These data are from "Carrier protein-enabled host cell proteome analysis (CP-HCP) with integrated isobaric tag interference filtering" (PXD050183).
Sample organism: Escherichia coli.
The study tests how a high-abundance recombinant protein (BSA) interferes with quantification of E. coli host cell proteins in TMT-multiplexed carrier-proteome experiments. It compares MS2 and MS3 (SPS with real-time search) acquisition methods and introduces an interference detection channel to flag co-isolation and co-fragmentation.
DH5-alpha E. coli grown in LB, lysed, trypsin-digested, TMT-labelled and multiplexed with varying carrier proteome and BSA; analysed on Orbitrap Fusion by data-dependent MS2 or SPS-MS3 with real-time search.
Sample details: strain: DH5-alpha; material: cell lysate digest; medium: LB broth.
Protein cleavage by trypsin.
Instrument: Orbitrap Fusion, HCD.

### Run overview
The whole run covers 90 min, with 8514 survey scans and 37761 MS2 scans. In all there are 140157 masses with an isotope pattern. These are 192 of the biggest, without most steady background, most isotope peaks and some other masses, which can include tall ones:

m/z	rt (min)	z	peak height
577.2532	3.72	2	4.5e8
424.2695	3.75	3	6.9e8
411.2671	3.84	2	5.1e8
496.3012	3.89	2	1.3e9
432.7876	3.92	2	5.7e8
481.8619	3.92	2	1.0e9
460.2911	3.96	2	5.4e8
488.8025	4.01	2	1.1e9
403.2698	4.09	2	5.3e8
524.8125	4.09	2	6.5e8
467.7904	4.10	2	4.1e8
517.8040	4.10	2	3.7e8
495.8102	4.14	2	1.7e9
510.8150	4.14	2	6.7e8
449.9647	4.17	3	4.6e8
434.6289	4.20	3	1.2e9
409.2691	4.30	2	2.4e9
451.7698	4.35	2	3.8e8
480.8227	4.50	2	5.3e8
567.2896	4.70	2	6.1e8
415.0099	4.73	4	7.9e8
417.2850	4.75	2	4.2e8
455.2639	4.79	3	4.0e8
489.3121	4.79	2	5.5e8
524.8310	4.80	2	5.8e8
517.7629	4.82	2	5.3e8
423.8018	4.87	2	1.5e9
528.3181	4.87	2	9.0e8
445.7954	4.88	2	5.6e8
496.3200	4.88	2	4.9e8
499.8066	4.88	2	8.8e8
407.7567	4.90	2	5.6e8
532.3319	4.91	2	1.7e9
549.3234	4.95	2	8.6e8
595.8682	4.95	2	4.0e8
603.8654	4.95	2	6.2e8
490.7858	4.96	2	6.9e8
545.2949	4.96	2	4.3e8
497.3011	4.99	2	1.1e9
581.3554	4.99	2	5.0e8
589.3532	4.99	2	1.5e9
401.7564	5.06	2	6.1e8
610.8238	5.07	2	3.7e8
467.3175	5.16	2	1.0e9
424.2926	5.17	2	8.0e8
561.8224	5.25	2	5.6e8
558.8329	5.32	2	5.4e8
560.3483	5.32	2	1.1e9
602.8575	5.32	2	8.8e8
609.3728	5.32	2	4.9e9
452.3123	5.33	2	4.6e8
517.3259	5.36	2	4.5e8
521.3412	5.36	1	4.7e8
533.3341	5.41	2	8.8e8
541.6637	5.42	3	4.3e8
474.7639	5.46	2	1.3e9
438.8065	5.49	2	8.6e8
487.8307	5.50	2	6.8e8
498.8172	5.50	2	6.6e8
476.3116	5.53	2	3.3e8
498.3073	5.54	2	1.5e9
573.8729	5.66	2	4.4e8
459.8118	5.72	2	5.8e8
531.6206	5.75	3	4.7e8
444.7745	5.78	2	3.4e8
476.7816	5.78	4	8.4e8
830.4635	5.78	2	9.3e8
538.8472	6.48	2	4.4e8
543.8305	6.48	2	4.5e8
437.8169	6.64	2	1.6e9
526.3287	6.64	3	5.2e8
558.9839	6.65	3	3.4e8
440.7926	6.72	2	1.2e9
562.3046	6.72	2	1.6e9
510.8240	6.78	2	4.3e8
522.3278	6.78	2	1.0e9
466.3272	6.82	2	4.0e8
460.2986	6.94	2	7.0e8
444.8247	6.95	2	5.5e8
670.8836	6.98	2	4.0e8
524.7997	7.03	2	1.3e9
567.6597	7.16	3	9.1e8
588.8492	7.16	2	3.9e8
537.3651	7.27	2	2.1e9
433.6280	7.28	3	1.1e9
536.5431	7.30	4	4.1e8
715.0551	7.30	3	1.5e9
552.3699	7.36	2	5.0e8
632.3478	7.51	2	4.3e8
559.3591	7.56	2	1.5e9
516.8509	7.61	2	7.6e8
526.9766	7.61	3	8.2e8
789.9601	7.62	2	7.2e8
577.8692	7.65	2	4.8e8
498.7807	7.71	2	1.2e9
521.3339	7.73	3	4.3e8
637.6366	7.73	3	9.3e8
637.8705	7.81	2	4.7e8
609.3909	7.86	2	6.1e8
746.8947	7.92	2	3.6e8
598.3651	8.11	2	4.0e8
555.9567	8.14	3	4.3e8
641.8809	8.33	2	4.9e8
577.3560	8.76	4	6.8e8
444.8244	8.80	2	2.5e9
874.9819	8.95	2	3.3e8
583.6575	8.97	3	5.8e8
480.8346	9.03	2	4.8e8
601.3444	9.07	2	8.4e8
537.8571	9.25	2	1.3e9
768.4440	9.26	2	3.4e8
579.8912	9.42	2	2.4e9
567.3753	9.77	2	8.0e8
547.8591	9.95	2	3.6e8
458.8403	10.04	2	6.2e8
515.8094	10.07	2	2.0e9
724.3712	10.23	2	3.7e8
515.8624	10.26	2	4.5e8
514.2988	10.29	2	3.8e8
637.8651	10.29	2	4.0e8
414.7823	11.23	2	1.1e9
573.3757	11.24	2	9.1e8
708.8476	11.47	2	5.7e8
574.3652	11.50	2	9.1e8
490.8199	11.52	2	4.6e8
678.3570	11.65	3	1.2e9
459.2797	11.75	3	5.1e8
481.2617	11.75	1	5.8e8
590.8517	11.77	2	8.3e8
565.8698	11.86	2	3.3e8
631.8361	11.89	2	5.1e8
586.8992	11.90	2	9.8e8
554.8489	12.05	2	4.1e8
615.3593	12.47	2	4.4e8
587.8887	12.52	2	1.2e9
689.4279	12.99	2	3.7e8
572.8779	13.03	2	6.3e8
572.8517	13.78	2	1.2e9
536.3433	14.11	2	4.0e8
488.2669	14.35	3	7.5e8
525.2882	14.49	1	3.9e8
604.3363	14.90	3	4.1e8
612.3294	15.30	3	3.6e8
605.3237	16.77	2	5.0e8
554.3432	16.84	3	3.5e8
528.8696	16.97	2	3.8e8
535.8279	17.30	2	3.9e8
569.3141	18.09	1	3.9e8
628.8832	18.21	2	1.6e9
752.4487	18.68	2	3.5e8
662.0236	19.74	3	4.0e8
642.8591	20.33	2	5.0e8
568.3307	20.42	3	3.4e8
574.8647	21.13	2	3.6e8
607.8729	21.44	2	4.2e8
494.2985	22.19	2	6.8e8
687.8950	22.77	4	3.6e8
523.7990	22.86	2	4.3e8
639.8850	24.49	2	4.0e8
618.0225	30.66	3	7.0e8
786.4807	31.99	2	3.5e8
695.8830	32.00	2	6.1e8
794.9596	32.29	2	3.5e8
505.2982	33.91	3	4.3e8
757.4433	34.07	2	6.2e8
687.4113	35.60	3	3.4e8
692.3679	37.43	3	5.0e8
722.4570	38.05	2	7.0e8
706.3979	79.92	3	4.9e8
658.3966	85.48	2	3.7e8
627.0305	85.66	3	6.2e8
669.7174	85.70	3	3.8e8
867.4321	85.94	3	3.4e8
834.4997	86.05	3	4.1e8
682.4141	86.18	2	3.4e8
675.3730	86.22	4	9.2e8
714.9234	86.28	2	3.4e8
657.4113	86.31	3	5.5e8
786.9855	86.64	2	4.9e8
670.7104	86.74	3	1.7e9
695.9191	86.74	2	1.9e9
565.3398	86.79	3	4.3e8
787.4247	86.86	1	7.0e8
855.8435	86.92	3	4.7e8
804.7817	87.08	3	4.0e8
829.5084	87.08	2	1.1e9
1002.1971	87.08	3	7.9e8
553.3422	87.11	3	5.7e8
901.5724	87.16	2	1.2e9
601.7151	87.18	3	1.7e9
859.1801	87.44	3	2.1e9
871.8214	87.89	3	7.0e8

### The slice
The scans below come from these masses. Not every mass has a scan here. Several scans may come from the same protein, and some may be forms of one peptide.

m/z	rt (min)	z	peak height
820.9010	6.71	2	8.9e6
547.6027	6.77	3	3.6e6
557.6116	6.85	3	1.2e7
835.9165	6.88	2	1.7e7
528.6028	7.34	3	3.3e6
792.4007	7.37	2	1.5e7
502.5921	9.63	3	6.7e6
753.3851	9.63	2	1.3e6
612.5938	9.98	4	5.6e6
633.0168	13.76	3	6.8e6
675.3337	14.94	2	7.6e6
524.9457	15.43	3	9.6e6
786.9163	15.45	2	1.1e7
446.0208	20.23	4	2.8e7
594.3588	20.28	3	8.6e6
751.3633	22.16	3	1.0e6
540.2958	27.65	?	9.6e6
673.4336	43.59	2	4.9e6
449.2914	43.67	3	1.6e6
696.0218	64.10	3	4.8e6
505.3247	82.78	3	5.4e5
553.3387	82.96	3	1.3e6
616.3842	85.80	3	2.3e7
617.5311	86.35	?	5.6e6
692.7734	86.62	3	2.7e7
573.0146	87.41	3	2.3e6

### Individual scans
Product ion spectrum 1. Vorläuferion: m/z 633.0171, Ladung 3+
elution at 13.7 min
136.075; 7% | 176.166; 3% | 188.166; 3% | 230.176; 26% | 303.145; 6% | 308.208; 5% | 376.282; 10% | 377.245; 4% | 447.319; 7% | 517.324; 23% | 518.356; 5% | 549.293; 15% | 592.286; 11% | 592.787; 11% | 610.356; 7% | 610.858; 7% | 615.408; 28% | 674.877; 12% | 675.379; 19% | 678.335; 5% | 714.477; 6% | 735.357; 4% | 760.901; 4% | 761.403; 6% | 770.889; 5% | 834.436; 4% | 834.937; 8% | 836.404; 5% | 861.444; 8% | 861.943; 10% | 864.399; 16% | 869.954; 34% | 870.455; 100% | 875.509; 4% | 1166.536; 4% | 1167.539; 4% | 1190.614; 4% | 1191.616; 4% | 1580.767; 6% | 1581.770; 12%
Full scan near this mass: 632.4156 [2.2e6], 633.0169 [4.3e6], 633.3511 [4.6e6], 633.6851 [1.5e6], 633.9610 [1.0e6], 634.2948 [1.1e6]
Best candidate: (tmt)-FGDEGEYRVPAAK(tmt)
Confidence: firm, 99%
Other possibilities: none
From: Trehalose-6-phosphate hydrolase (treC, P28904)
Interpreted peaks: 136.075 [imm Y] | 308.208 [y4^2] | 376.282 [y1] | 377.245 [b1] | 447.319 [y2] | 517.324 [y7^2] | 518.356 [y3] | 549.293 [b3] | 592.286 [b8^2] | 592.787 [b8^2 M+1] | 610.356 [y9^2] | 610.858 [y9^2 M+1] | 615.408 [y4] | 674.877 [y10^2] | 675.379 [y10^2 M+1] | 678.335 [b4] | 714.477 [y5] | 735.357 [b5] | 760.901 [y12^2] | 761.403 [y12^2 M+1] | 836.404 [a6] | 864.399 [b6] | 1166.536 [b8-17] | 1167.539 [b8-17 M+1]

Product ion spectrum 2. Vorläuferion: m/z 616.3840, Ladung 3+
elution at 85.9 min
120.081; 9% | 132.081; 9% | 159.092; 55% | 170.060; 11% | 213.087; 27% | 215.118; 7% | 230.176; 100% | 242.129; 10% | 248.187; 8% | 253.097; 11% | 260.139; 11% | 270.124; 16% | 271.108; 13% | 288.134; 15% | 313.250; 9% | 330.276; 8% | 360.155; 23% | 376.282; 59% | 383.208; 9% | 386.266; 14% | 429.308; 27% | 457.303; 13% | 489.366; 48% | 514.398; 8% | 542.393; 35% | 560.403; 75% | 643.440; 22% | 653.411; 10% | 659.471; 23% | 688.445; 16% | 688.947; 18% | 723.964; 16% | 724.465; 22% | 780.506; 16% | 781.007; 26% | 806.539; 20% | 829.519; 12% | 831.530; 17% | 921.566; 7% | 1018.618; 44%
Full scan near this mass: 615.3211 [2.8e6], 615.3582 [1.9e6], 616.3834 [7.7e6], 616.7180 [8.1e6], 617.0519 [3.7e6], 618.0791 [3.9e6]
Best candidate: WTLAK(tmt)PDFVALK(tmt)
Confidence: firm, 99%
Other possibilities: none
From: Trehalose-6-phosphate hydrolase (treC, P28904)
Interpreted peaks: 120.081 [imm F] | 159.092 [imm W] | 213.087 [int PD] | 260.139 [a2] | 270.124 [b2-18] | 288.134 [b2] | 360.155 [int PDF] | 376.282 [y1] | 383.208 [b3-18] | 429.308 [int AK(tmt)] | 489.366 [y2] | 542.393 [y3-18] | 560.403 [y3] | 643.440 [int TLAK(tmt)] | 659.471 [y4] | 688.445 [y8^2] | 688.947 [y8^2 M+1] | 723.964 [y9^2] | 724.465 [y9^2 M+1] | 780.506 [y10^2] | 781.007 [y10^2 M+1] | 806.539 [y5] | 829.519 [b5] | 921.566 [y6] | 1018.618 [y7]

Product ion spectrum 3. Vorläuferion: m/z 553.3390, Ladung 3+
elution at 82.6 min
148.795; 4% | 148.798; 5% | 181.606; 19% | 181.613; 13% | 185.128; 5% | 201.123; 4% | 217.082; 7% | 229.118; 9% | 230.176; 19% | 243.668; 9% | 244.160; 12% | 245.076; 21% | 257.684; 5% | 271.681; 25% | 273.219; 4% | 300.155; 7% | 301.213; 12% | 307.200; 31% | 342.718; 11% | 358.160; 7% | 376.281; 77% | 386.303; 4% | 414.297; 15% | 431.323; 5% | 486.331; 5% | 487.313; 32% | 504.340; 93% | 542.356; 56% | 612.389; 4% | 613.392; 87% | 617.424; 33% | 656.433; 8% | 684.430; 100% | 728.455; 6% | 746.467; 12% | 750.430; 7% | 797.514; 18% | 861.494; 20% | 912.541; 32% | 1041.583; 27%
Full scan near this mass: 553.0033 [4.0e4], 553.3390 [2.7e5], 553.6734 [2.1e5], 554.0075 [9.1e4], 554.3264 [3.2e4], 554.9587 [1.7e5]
Best candidate: (tmt)-AIQAALDELQK(tmt)
Confidence: firm, 99%
Other possibilities: none
From: ATP-dependent lipid A-core flippase (msbA, P60753)
Interpreted peaks: 185.128 [int AL] | 244.160 [y2-17^2] | 273.219 [a1] | 301.213 [b1] | 376.281 [y1] | 386.303 [a2] | 414.297 [b2] | 486.331 [y2-18] | 487.313 [y2-17] | 504.340 [y2] | 542.356 [b3] | 613.392 [b4] | 617.424 [y3] | 656.433 [a5] | 684.430 [b5] | 728.455 [y4-18] | 746.467 [y4] | 797.514 [b6] | 861.494 [y5] | 912.541 [b7] | 1041.583 [b8]

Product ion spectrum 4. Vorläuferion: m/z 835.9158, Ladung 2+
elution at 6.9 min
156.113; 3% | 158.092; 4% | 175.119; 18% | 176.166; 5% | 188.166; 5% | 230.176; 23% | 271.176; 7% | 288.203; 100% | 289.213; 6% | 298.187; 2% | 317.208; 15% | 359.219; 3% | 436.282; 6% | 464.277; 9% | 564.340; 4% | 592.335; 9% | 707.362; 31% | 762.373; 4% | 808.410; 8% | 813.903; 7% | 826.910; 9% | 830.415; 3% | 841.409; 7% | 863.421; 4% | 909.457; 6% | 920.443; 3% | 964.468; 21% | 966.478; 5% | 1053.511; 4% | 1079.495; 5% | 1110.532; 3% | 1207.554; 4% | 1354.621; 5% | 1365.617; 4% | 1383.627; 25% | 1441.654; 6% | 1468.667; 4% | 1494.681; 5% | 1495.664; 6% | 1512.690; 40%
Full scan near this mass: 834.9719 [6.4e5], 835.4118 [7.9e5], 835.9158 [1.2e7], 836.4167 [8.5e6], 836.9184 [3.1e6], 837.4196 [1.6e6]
Best candidate: (tmt)-SFQDTTGSGTGDLR
Confidence: firm, 99%
Other possibilities: none
From: Trehalose-6-phosphate hydrolase (treC, P28904)
Interpreted peaks: 158.092 [y1-17] | 175.119 [y1] | 271.176 [y2-17] | 288.203 [y2] | 317.208 [b1] | 436.282 [a2] | 464.277 [b2] | 564.340 [a3] | 592.335 [b3] | 707.362 [b4] | 762.373 [y8] | 808.410 [b5] | 826.910 [p-18^2] | 863.421 [y9] | 909.457 [b6] | 964.468 [y10] | 966.478 [b7] | 1053.511 [b8] | 1079.495 [y11] | 1110.532 [b9] | 1207.554 [y12] | 1354.621 [y13] | 1365.617 [b12-18] | 1383.627 [b12]

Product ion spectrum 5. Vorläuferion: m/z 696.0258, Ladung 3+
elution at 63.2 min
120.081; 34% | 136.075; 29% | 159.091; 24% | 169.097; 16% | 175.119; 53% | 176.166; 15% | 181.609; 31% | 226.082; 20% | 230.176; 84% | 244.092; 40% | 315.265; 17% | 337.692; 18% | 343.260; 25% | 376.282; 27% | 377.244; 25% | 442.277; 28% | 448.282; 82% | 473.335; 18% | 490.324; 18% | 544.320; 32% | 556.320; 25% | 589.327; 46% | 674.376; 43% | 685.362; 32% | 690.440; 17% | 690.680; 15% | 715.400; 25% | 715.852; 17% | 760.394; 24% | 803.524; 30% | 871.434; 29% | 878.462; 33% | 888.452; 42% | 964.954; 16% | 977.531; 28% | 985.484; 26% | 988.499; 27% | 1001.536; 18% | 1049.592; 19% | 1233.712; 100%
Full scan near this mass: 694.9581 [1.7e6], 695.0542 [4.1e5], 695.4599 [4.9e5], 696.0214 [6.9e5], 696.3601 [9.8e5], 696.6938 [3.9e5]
Best candidate: (tmt)-FAPEQADLNWENPAVR
Confidence: firm, 99%
Other possibilities: none
From: Trehalose-6-phosphate hydrolase (treC, P28904)
Interpreted peaks: 120.081 [imm F] | 159.091 [imm W] | 175.119 [y1] | 377.244 [b1] | 442.277 [y4] | 448.282 [b2] | 556.320 [y5] | 674.376 [b4] | 685.362 [y6] | 871.434 [y7] | 985.484 [y8] | 988.499 [b7]

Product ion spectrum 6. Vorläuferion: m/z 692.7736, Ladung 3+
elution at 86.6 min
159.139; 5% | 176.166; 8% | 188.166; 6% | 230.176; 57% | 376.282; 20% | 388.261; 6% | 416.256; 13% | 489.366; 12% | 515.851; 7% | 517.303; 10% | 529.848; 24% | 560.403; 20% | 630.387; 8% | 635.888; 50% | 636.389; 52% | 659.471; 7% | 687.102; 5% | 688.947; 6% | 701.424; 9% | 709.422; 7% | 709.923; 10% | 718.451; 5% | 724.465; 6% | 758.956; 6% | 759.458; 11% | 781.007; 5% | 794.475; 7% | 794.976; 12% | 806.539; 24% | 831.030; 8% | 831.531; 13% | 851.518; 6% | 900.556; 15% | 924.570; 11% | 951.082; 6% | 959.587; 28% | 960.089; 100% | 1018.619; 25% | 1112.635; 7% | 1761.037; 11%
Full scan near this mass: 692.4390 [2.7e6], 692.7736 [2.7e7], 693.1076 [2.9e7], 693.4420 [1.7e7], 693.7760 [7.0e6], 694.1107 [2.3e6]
Against scan 2, the neutral mass is about 229.17 Da heavier. Recurring here: that scan's y1, y2, y3, y4, y5 and y7. Shifted by that mass: scan 2's b2 to 517.303.
Best candidate: (tmt)-WTLAK(tmt)PDFVALK(tmt)
Confidence: firm, 99%
Other possibilities: none
From: Trehalose-6-phosphate hydrolase (treC, P28904)
Interpreted peaks: 376.282 [y1] | 388.261 [a1] | 416.256 [b1] | 489.366 [y2] | 517.303 [b2] | 529.848 [b5^2] | 560.403 [y3] | 630.387 [b3] | 635.888 [b7^2] | 636.389 [b7^2 M+1] | 659.471 [y4] | 687.102 [p-17^3] | 701.424 [b4] | 709.422 [b8^2] | 709.923 [b8^2 M+1] | 758.956 [b9^2] | 759.458 [b9^2 M+1] | 794.475 [b10^2] | 794.976 [b10^2 M+1] | 806.539 [y5] | 831.030 [y11^2] | 831.531 [y11^2 M+1] | 1018.619 [y7]

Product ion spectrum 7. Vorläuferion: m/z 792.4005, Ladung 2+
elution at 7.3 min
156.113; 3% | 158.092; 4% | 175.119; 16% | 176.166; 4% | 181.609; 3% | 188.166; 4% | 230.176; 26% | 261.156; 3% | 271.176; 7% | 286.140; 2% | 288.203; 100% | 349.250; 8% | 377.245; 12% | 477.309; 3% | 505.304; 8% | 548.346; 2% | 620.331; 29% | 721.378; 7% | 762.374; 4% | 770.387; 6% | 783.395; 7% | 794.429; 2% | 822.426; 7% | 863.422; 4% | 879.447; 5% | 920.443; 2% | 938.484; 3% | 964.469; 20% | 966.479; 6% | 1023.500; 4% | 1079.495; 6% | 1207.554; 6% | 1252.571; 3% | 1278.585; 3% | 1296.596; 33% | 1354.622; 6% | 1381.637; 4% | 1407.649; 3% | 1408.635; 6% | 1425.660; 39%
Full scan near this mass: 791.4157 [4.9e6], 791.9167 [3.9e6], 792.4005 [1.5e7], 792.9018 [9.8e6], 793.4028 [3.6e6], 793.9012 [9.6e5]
Compared with scan 4, this peptide measures about 87.03 Da lighter. Recurring here: that scan's y1, y2, y8, y9, y10, y11 and y12. Shifted by that mass: that scan's b2 to 377.245 (b1 here), b3 to 505.304 (b2 here), b4 to 620.331 (b3 here), b5 to 721.378 (b4 here), b6 to 822.426 (b5 here).
Best candidate: (tmt)-FQDTTGSGTGDLR
Confidence: firm, 99%
Other possibilities: none
From: Trehalose-6-phosphate hydrolase (treC, P28904)
Interpreted peaks: 158.092 [y1-17] | 175.119 [y1] | 271.176 [y2-17] | 286.140 [int GDL] | 288.203 [y2] | 349.250 [a1] | 377.245 [b1] | 477.309 [a2] | 505.304 [b2] | 620.331 [b3] | 721.378 [b4] | 762.374 [y8] | 783.395 [p-18^2] | 794.429 [a5] | 822.426 [b5] | 863.422 [y9] | 879.447 [b6] | 938.484 [a7] | 964.469 [y10] | 966.479 [b7] | 1023.500 [b8] | 1079.495 [y11] | 1207.554 [y12] | 1278.585 [b11-18] | 1296.596 [b11]

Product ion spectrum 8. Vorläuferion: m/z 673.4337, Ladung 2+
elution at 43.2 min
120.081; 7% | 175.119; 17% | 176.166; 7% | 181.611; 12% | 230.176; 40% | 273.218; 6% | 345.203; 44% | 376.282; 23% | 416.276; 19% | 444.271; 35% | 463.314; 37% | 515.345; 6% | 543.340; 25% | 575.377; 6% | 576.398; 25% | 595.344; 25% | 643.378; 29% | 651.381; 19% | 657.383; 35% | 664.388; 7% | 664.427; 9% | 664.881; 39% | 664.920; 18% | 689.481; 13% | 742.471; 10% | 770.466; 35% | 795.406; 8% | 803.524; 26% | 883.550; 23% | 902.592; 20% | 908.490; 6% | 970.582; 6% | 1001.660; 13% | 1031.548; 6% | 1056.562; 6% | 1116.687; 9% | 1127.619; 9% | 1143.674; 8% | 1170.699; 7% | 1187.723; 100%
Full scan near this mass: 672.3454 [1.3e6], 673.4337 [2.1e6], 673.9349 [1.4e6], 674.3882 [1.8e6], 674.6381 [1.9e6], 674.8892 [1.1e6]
Best candidate: (tmt)-DVVNLISK(tmt)
Confidence: firm, 99%
Other possibilities: none
From: Trehalose-6-phosphate hydrolase (treC, P28904)
Interpreted peaks: 345.203 [b1] | 376.282 [y1] | 416.276 [a2] | 444.271 [b2] | 463.314 [y2] | 515.345 [a3] | 543.340 [b3] | 576.398 [y3] | 657.383 [b4] | 664.427 [p-18^2] | 664.920 [p-17^2] | 689.481 [y4] | 742.471 [a5] | 770.466 [b5] | 803.524 [y5] | 883.550 [b6] | 902.592 [y6] | 970.582 [b7] | 1001.660 [y7]

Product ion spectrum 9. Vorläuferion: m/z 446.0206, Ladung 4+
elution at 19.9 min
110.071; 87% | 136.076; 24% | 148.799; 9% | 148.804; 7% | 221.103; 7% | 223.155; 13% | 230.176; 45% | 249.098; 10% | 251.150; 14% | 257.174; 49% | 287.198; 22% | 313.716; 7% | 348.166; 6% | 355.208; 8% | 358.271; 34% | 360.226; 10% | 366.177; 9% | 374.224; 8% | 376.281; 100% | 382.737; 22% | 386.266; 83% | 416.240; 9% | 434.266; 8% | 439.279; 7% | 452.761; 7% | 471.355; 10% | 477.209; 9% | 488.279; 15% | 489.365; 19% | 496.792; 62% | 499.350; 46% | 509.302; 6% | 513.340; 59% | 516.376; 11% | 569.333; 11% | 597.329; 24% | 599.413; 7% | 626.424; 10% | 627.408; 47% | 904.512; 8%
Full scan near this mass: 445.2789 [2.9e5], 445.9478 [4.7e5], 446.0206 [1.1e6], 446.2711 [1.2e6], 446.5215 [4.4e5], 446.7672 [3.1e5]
Best candidate: (tmt)-GVIQHLDYLHK(tmt)
Confidence: firm, 99%
Other possibilities: none
From: Trehalose-6-phosphate hydrolase (treC, P28904)
Interpreted peaks: 110.071 [imm H] | 136.076 [imm Y] | 223.155 [int HL-28] | 251.150 [int HL] | 257.174 [y2^2] | 287.198 [b1] | 313.716 [y3^2] | 358.271 [a2] | 374.224 [b5-17^2] | 376.281 [y1] | 382.737 [b5^2] | 386.266 [b2] | 439.279 [b6^2] | 452.761 [y5^2] | 471.355 [a3] | 488.279 [b7-17^2] | 496.792 [b7^2] | 499.350 [b3] | 509.302 [y6^2] | 513.340 [y2] | 599.413 [a4] | 626.424 [y3] | 627.408 [b4] | 904.512 [y5]

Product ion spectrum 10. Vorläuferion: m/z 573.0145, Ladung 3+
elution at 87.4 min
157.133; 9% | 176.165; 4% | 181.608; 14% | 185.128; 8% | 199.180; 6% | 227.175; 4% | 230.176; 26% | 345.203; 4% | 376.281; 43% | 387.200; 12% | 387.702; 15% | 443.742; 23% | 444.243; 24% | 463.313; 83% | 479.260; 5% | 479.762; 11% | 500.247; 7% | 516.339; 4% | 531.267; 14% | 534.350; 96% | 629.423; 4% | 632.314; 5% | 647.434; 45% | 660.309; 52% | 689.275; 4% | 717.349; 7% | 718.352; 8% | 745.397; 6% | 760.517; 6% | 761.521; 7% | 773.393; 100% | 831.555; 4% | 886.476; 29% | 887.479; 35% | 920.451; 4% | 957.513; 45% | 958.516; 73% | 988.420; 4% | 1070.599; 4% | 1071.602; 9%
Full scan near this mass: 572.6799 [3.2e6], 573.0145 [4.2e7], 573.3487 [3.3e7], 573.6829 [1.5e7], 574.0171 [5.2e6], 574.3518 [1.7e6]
Best candidate: (tmt)-DADELLAILASK(tmt)
Confidence: firm, 99%
Other possibilities: none
From: Trehalose-6-phosphate hydrolase (treC, P28904)
Interpreted peaks: 157.133 [int LA-28] | 185.128 [int LA] | 199.180 [int LL-28] | 227.175 [int LL] | 345.203 [b1] | 376.281 [y1] | 463.313 [y2] | 516.339 [y3-18] | 531.267 [b3] | 534.350 [y3] | 629.423 [y4-18] | 632.314 [a4] | 647.434 [y4] | 660.309 [b4] | 745.397 [a5] | 760.517 [y5] | 773.393 [b5] | 831.555 [y6] | 886.476 [b6] | 957.513 [b7] | 1070.599 [b8]

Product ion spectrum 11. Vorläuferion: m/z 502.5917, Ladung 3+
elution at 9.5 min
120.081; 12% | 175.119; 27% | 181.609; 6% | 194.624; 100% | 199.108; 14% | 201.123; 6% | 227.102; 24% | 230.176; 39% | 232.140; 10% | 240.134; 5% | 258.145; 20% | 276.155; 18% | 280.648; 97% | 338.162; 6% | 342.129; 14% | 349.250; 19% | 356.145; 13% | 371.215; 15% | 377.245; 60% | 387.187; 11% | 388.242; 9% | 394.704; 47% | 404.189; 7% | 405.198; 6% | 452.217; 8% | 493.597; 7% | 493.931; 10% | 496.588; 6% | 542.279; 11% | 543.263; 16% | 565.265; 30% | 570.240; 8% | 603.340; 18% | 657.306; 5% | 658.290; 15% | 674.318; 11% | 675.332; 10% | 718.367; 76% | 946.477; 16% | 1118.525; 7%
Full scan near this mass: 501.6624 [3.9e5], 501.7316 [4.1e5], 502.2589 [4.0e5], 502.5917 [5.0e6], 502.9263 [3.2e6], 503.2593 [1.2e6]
Best candidate: (tmt)-FPEDLDGDGRR
Confidence: firm, 99%
Other possibilities: none
From: Trehalose-6-phosphate hydrolase (treC, P28904)
Interpreted peaks: 120.081 [imm F] | 175.119 [y1] | 194.624 [y3^2] | 199.108 [int PE-28] | 227.102 [int PE] | 280.648 [y5^2] | 338.162 [y6^2] | 342.129 [int PED] | 371.215 [y3-17] | 388.242 [y3] | 394.704 [y7^2] | 452.217 [y8^2] | 496.588 [p-18^3] | 542.279 [y5-18] | 543.263 [y5-17] | 565.265 [y10^2] | 570.240 [int PEDLD] | 657.306 [y6-18] | 658.290 [y6-17] | 718.367 [b4] | 946.477 [b6] | 1118.525 [b8]

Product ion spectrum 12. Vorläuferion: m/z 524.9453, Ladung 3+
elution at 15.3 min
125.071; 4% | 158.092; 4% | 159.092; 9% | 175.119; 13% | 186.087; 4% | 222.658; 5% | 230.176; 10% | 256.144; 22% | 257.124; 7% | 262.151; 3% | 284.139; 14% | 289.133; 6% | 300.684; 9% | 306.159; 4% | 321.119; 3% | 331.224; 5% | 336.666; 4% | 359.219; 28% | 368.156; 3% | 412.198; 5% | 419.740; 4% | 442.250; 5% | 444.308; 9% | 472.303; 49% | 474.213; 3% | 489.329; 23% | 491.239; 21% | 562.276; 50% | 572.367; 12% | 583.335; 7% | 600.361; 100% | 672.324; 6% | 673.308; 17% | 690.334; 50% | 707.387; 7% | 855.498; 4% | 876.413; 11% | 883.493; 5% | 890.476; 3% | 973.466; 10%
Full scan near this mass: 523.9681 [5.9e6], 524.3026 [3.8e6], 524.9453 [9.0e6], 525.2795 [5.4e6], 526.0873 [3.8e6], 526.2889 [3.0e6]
Best candidate: (tmt)-EIQPWQAGQMR
Confidence: firm, 99%
Other possibilities: none
From: Trehalose-6-phosphate hydrolase (treC, P28904)
Interpreted peaks: 158.092 [y1-17] | 159.092 [imm W] | 175.119 [y1] | 186.087 [int GQ] | 256.144 [int PW-28] | 257.124 [int QAG] | 284.139 [int PW] | 289.133 [y2-17] | 306.159 [y2] | 412.198 [int QPW] | 474.213 [y4-17] | 491.239 [y4] | 562.276 [y5] | 600.361 [b3] | 673.308 [y6-17] | 690.334 [y6] | 855.498 [a5] | 876.413 [y7] | 883.493 [b5] | 973.466 [y8]

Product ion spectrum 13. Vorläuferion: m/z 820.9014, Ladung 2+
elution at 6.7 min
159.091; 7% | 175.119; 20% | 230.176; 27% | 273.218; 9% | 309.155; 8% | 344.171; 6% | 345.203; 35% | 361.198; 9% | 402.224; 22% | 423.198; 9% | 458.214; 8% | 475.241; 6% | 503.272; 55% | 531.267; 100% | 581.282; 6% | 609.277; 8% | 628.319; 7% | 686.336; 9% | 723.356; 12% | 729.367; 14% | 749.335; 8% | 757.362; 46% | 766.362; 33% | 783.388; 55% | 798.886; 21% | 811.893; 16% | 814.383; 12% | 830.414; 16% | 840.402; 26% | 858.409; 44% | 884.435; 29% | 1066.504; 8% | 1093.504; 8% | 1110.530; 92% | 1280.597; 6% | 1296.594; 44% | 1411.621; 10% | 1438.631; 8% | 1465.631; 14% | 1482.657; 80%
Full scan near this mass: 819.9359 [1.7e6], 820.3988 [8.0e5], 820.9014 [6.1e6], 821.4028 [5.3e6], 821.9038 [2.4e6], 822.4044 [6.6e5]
Best candidate: (tmt)-DGEPETPPNNWR
Confidence: firm, 99%
Other possibilities: none
From: Trehalose-6-phosphate hydrolase (treC, P28904)
Interpreted peaks: 159.091 [imm W] | 175.119 [y1] | 309.155 [int PPN] | 344.171 [y2-17] | 361.198 [y2] | 423.198 [int PPNN] | 458.214 [y3-17] | 475.241 [y3] | 503.272 [a3] | 531.267 [b3] | 609.277 [int PPNNW] | 628.319 [b4] | 686.336 [y5] | 757.362 [b5] | 766.362 [y6-17] | 783.388 [y6] | 811.893 [p-18^2] | 830.414 [a6] | 840.402 [b6-18] | 858.409 [b6] | 884.435 [y7] | 1093.504 [y9-17] | 1110.530 [y9] | 1280.597 [b10] | 1296.594 [y11]

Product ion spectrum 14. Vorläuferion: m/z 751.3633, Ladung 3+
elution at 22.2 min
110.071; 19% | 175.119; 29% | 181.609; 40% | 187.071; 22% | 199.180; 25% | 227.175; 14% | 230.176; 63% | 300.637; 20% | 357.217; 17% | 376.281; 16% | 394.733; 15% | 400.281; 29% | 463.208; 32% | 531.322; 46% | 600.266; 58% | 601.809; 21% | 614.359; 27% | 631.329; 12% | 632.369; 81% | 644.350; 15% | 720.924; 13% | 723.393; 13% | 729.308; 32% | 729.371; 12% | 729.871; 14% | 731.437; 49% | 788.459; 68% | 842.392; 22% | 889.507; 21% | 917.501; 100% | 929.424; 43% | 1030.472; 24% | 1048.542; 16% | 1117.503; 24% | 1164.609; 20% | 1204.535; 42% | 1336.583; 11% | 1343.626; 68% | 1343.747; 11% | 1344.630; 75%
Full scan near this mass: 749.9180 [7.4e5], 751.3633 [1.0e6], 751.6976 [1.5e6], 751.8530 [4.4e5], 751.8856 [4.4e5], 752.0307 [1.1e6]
Best candidate: (tmt)-GLMTVGEMSSTSLEHC(cam)QR
Confidence: firm, 99%
Other possibilities: none
From: Trehalose-6-phosphate hydrolase (treC, P28904)
Interpreted peaks: 110.071 [imm H] | 175.119 [y1] | 187.071 [int GE] | 300.637 [y4^2] | 463.208 [y3] | 600.266 [y4] | 632.369 [b4] | 729.308 [y5] | 731.437 [b5] | 788.459 [b6] | 842.392 [y6] | 917.501 [b7] | 929.424 [y7] | 1030.472 [y8] | 1048.542 [b8] | 1117.503 [y9] | 1204.535 [y10]

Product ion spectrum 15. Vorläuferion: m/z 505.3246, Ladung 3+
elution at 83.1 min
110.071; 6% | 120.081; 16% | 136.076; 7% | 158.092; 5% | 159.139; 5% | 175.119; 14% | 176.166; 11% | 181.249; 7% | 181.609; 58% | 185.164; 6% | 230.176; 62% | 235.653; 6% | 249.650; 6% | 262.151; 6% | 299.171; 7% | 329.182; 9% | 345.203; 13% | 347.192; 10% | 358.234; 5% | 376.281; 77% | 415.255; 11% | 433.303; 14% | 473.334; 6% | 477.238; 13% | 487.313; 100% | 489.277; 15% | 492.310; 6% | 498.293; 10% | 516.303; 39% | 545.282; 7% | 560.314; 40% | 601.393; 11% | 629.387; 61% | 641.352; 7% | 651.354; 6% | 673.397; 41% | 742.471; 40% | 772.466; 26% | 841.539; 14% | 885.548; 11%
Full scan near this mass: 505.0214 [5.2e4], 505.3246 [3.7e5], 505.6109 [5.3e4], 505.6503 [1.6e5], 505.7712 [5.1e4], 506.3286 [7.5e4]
Best candidate: (tmt)-GQTLLVIANLSR
Confidence: good, 90%
Other possibilities: none
From: Trehalose-6-phosphate hydrolase (treC, P28904)
Interpreted peaks: 158.092 [y1-17] | 175.119 [y1] | 262.151 [y2] | 299.171 [int IAN] | 415.255 [b2] | 489.277 [y4] | 498.293 [b3-18] | 516.303 [b3] | 560.314 [y5] | 629.387 [b4] | 673.397 [y6] | 742.471 [b5] | 772.466 [y7] | 841.539 [b6] | 885.548 [y8]

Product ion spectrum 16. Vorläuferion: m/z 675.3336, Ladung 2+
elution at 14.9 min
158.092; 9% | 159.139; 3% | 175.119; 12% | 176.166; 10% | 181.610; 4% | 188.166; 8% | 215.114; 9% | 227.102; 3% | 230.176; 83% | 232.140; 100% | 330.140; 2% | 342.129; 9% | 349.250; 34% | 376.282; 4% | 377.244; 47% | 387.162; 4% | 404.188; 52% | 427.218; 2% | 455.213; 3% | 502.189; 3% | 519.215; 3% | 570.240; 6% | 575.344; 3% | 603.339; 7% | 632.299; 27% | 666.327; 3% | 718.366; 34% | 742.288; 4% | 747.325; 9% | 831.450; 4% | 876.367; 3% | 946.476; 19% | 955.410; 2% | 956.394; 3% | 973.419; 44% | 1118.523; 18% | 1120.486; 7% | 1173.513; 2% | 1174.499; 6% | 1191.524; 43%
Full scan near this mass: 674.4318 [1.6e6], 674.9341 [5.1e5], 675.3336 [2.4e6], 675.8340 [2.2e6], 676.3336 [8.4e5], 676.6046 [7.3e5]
Relative to scan 11, the neutral mass is about 156.10 Da lighter. The peaks in common include that scan's b4, b6, b8 and y1. Shifted by that mass: scan 11's y3 to 232.140 (y2 here).
Best candidate: (tmt)-FPEDLDGDGR
Confidence: firm, 99%
Other possibilities: none
From: Trehalose-6-phosphate hydrolase (treC, P28904)
Interpreted peaks: 158.092 [y1-17] | 175.119 [y1] | 215.114 [y2-17] | 227.102 [int PE] | 232.140 [y2] | 330.140 [y3-17] | 342.129 [int PED] | 387.162 [y4-17] | 404.188 [y4] | 455.213 [int PEDL] | 502.189 [y5-17] | 519.215 [y5] | 570.240 [int PEDLD] | 575.344 [a3] | 603.339 [b3] | 632.299 [y6] | 666.327 [p-18^2] | 718.366 [b4] | 747.325 [y7] | 831.450 [b5] | 876.367 [y8] | 946.476 [b6] | 955.410 [y9-18] | 956.394 [y9-17] | 973.419 [y9] | 1118.523 [b8]

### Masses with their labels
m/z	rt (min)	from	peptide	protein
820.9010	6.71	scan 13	(tmt)-DGEPETPPNNWR	treC
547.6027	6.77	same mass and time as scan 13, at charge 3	(tmt)-DGEPETPPNNWR	treC
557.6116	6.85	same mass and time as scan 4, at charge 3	(tmt)-SFQDTTGSGTGDLR	treC
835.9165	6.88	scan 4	(tmt)-SFQDTTGSGTGDLR	treC
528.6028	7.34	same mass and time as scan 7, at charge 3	(tmt)-FQDTTGSGTGDLR	treC
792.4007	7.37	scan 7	(tmt)-FQDTTGSGTGDLR	treC
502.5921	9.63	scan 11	(tmt)-FPEDLDGDGRR	treC
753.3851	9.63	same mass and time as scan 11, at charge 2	(tmt)-FPEDLDGDGRR	treC
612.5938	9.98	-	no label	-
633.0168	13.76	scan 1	(tmt)-FGDEGEYRVPAAK(tmt)	treC
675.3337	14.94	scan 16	(tmt)-FPEDLDGDGR	treC
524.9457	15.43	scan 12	(tmt)-EIQPWQAGQMR	treC
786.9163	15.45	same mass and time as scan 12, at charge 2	(tmt)-EIQPWQAGQMR	treC
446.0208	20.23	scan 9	(tmt)-GVIQHLDYLHK(tmt)	treC
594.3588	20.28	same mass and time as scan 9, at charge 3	(tmt)-GVIQHLDYLHK(tmt)	treC
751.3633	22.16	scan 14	(tmt)-GLMTVGEMSSTSLEHC(cam)QR	treC
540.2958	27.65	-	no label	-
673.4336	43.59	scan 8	(tmt)-DVVNLISK(tmt)	treC
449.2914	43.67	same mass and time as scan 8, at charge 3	(tmt)-DVVNLISK(tmt)	treC
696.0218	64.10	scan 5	(tmt)-FAPEQADLNWENPAVR	treC
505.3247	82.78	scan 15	(tmt)-GQTLLVIANLSR	treC
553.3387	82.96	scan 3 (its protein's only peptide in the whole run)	(tmt)-AIQAALDELQK(tmt)	msbA (rests on one peptide)
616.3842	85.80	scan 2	WTLAK(tmt)PDFVALK(tmt)	treC
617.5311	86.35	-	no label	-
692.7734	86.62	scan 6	(tmt)-WTLAK(tmt)PDFVALK(tmt)	treC
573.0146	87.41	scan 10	(tmt)-DADELLAILASK(tmt)	treC

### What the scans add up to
- Scans 1, 2, 4, 5, 6, 7, 8, 9, 10, 11, 12, 13, 14, 15 and 16: 14 peptides of Trehalose-6-phosphate hydrolase (treC, P28904). These scans cover residues 20-44, 131-142, 164-179, 200-207, 211-221, 245-262, 290-301, 333-345, 397-408 and 496-518 of its 551 residues.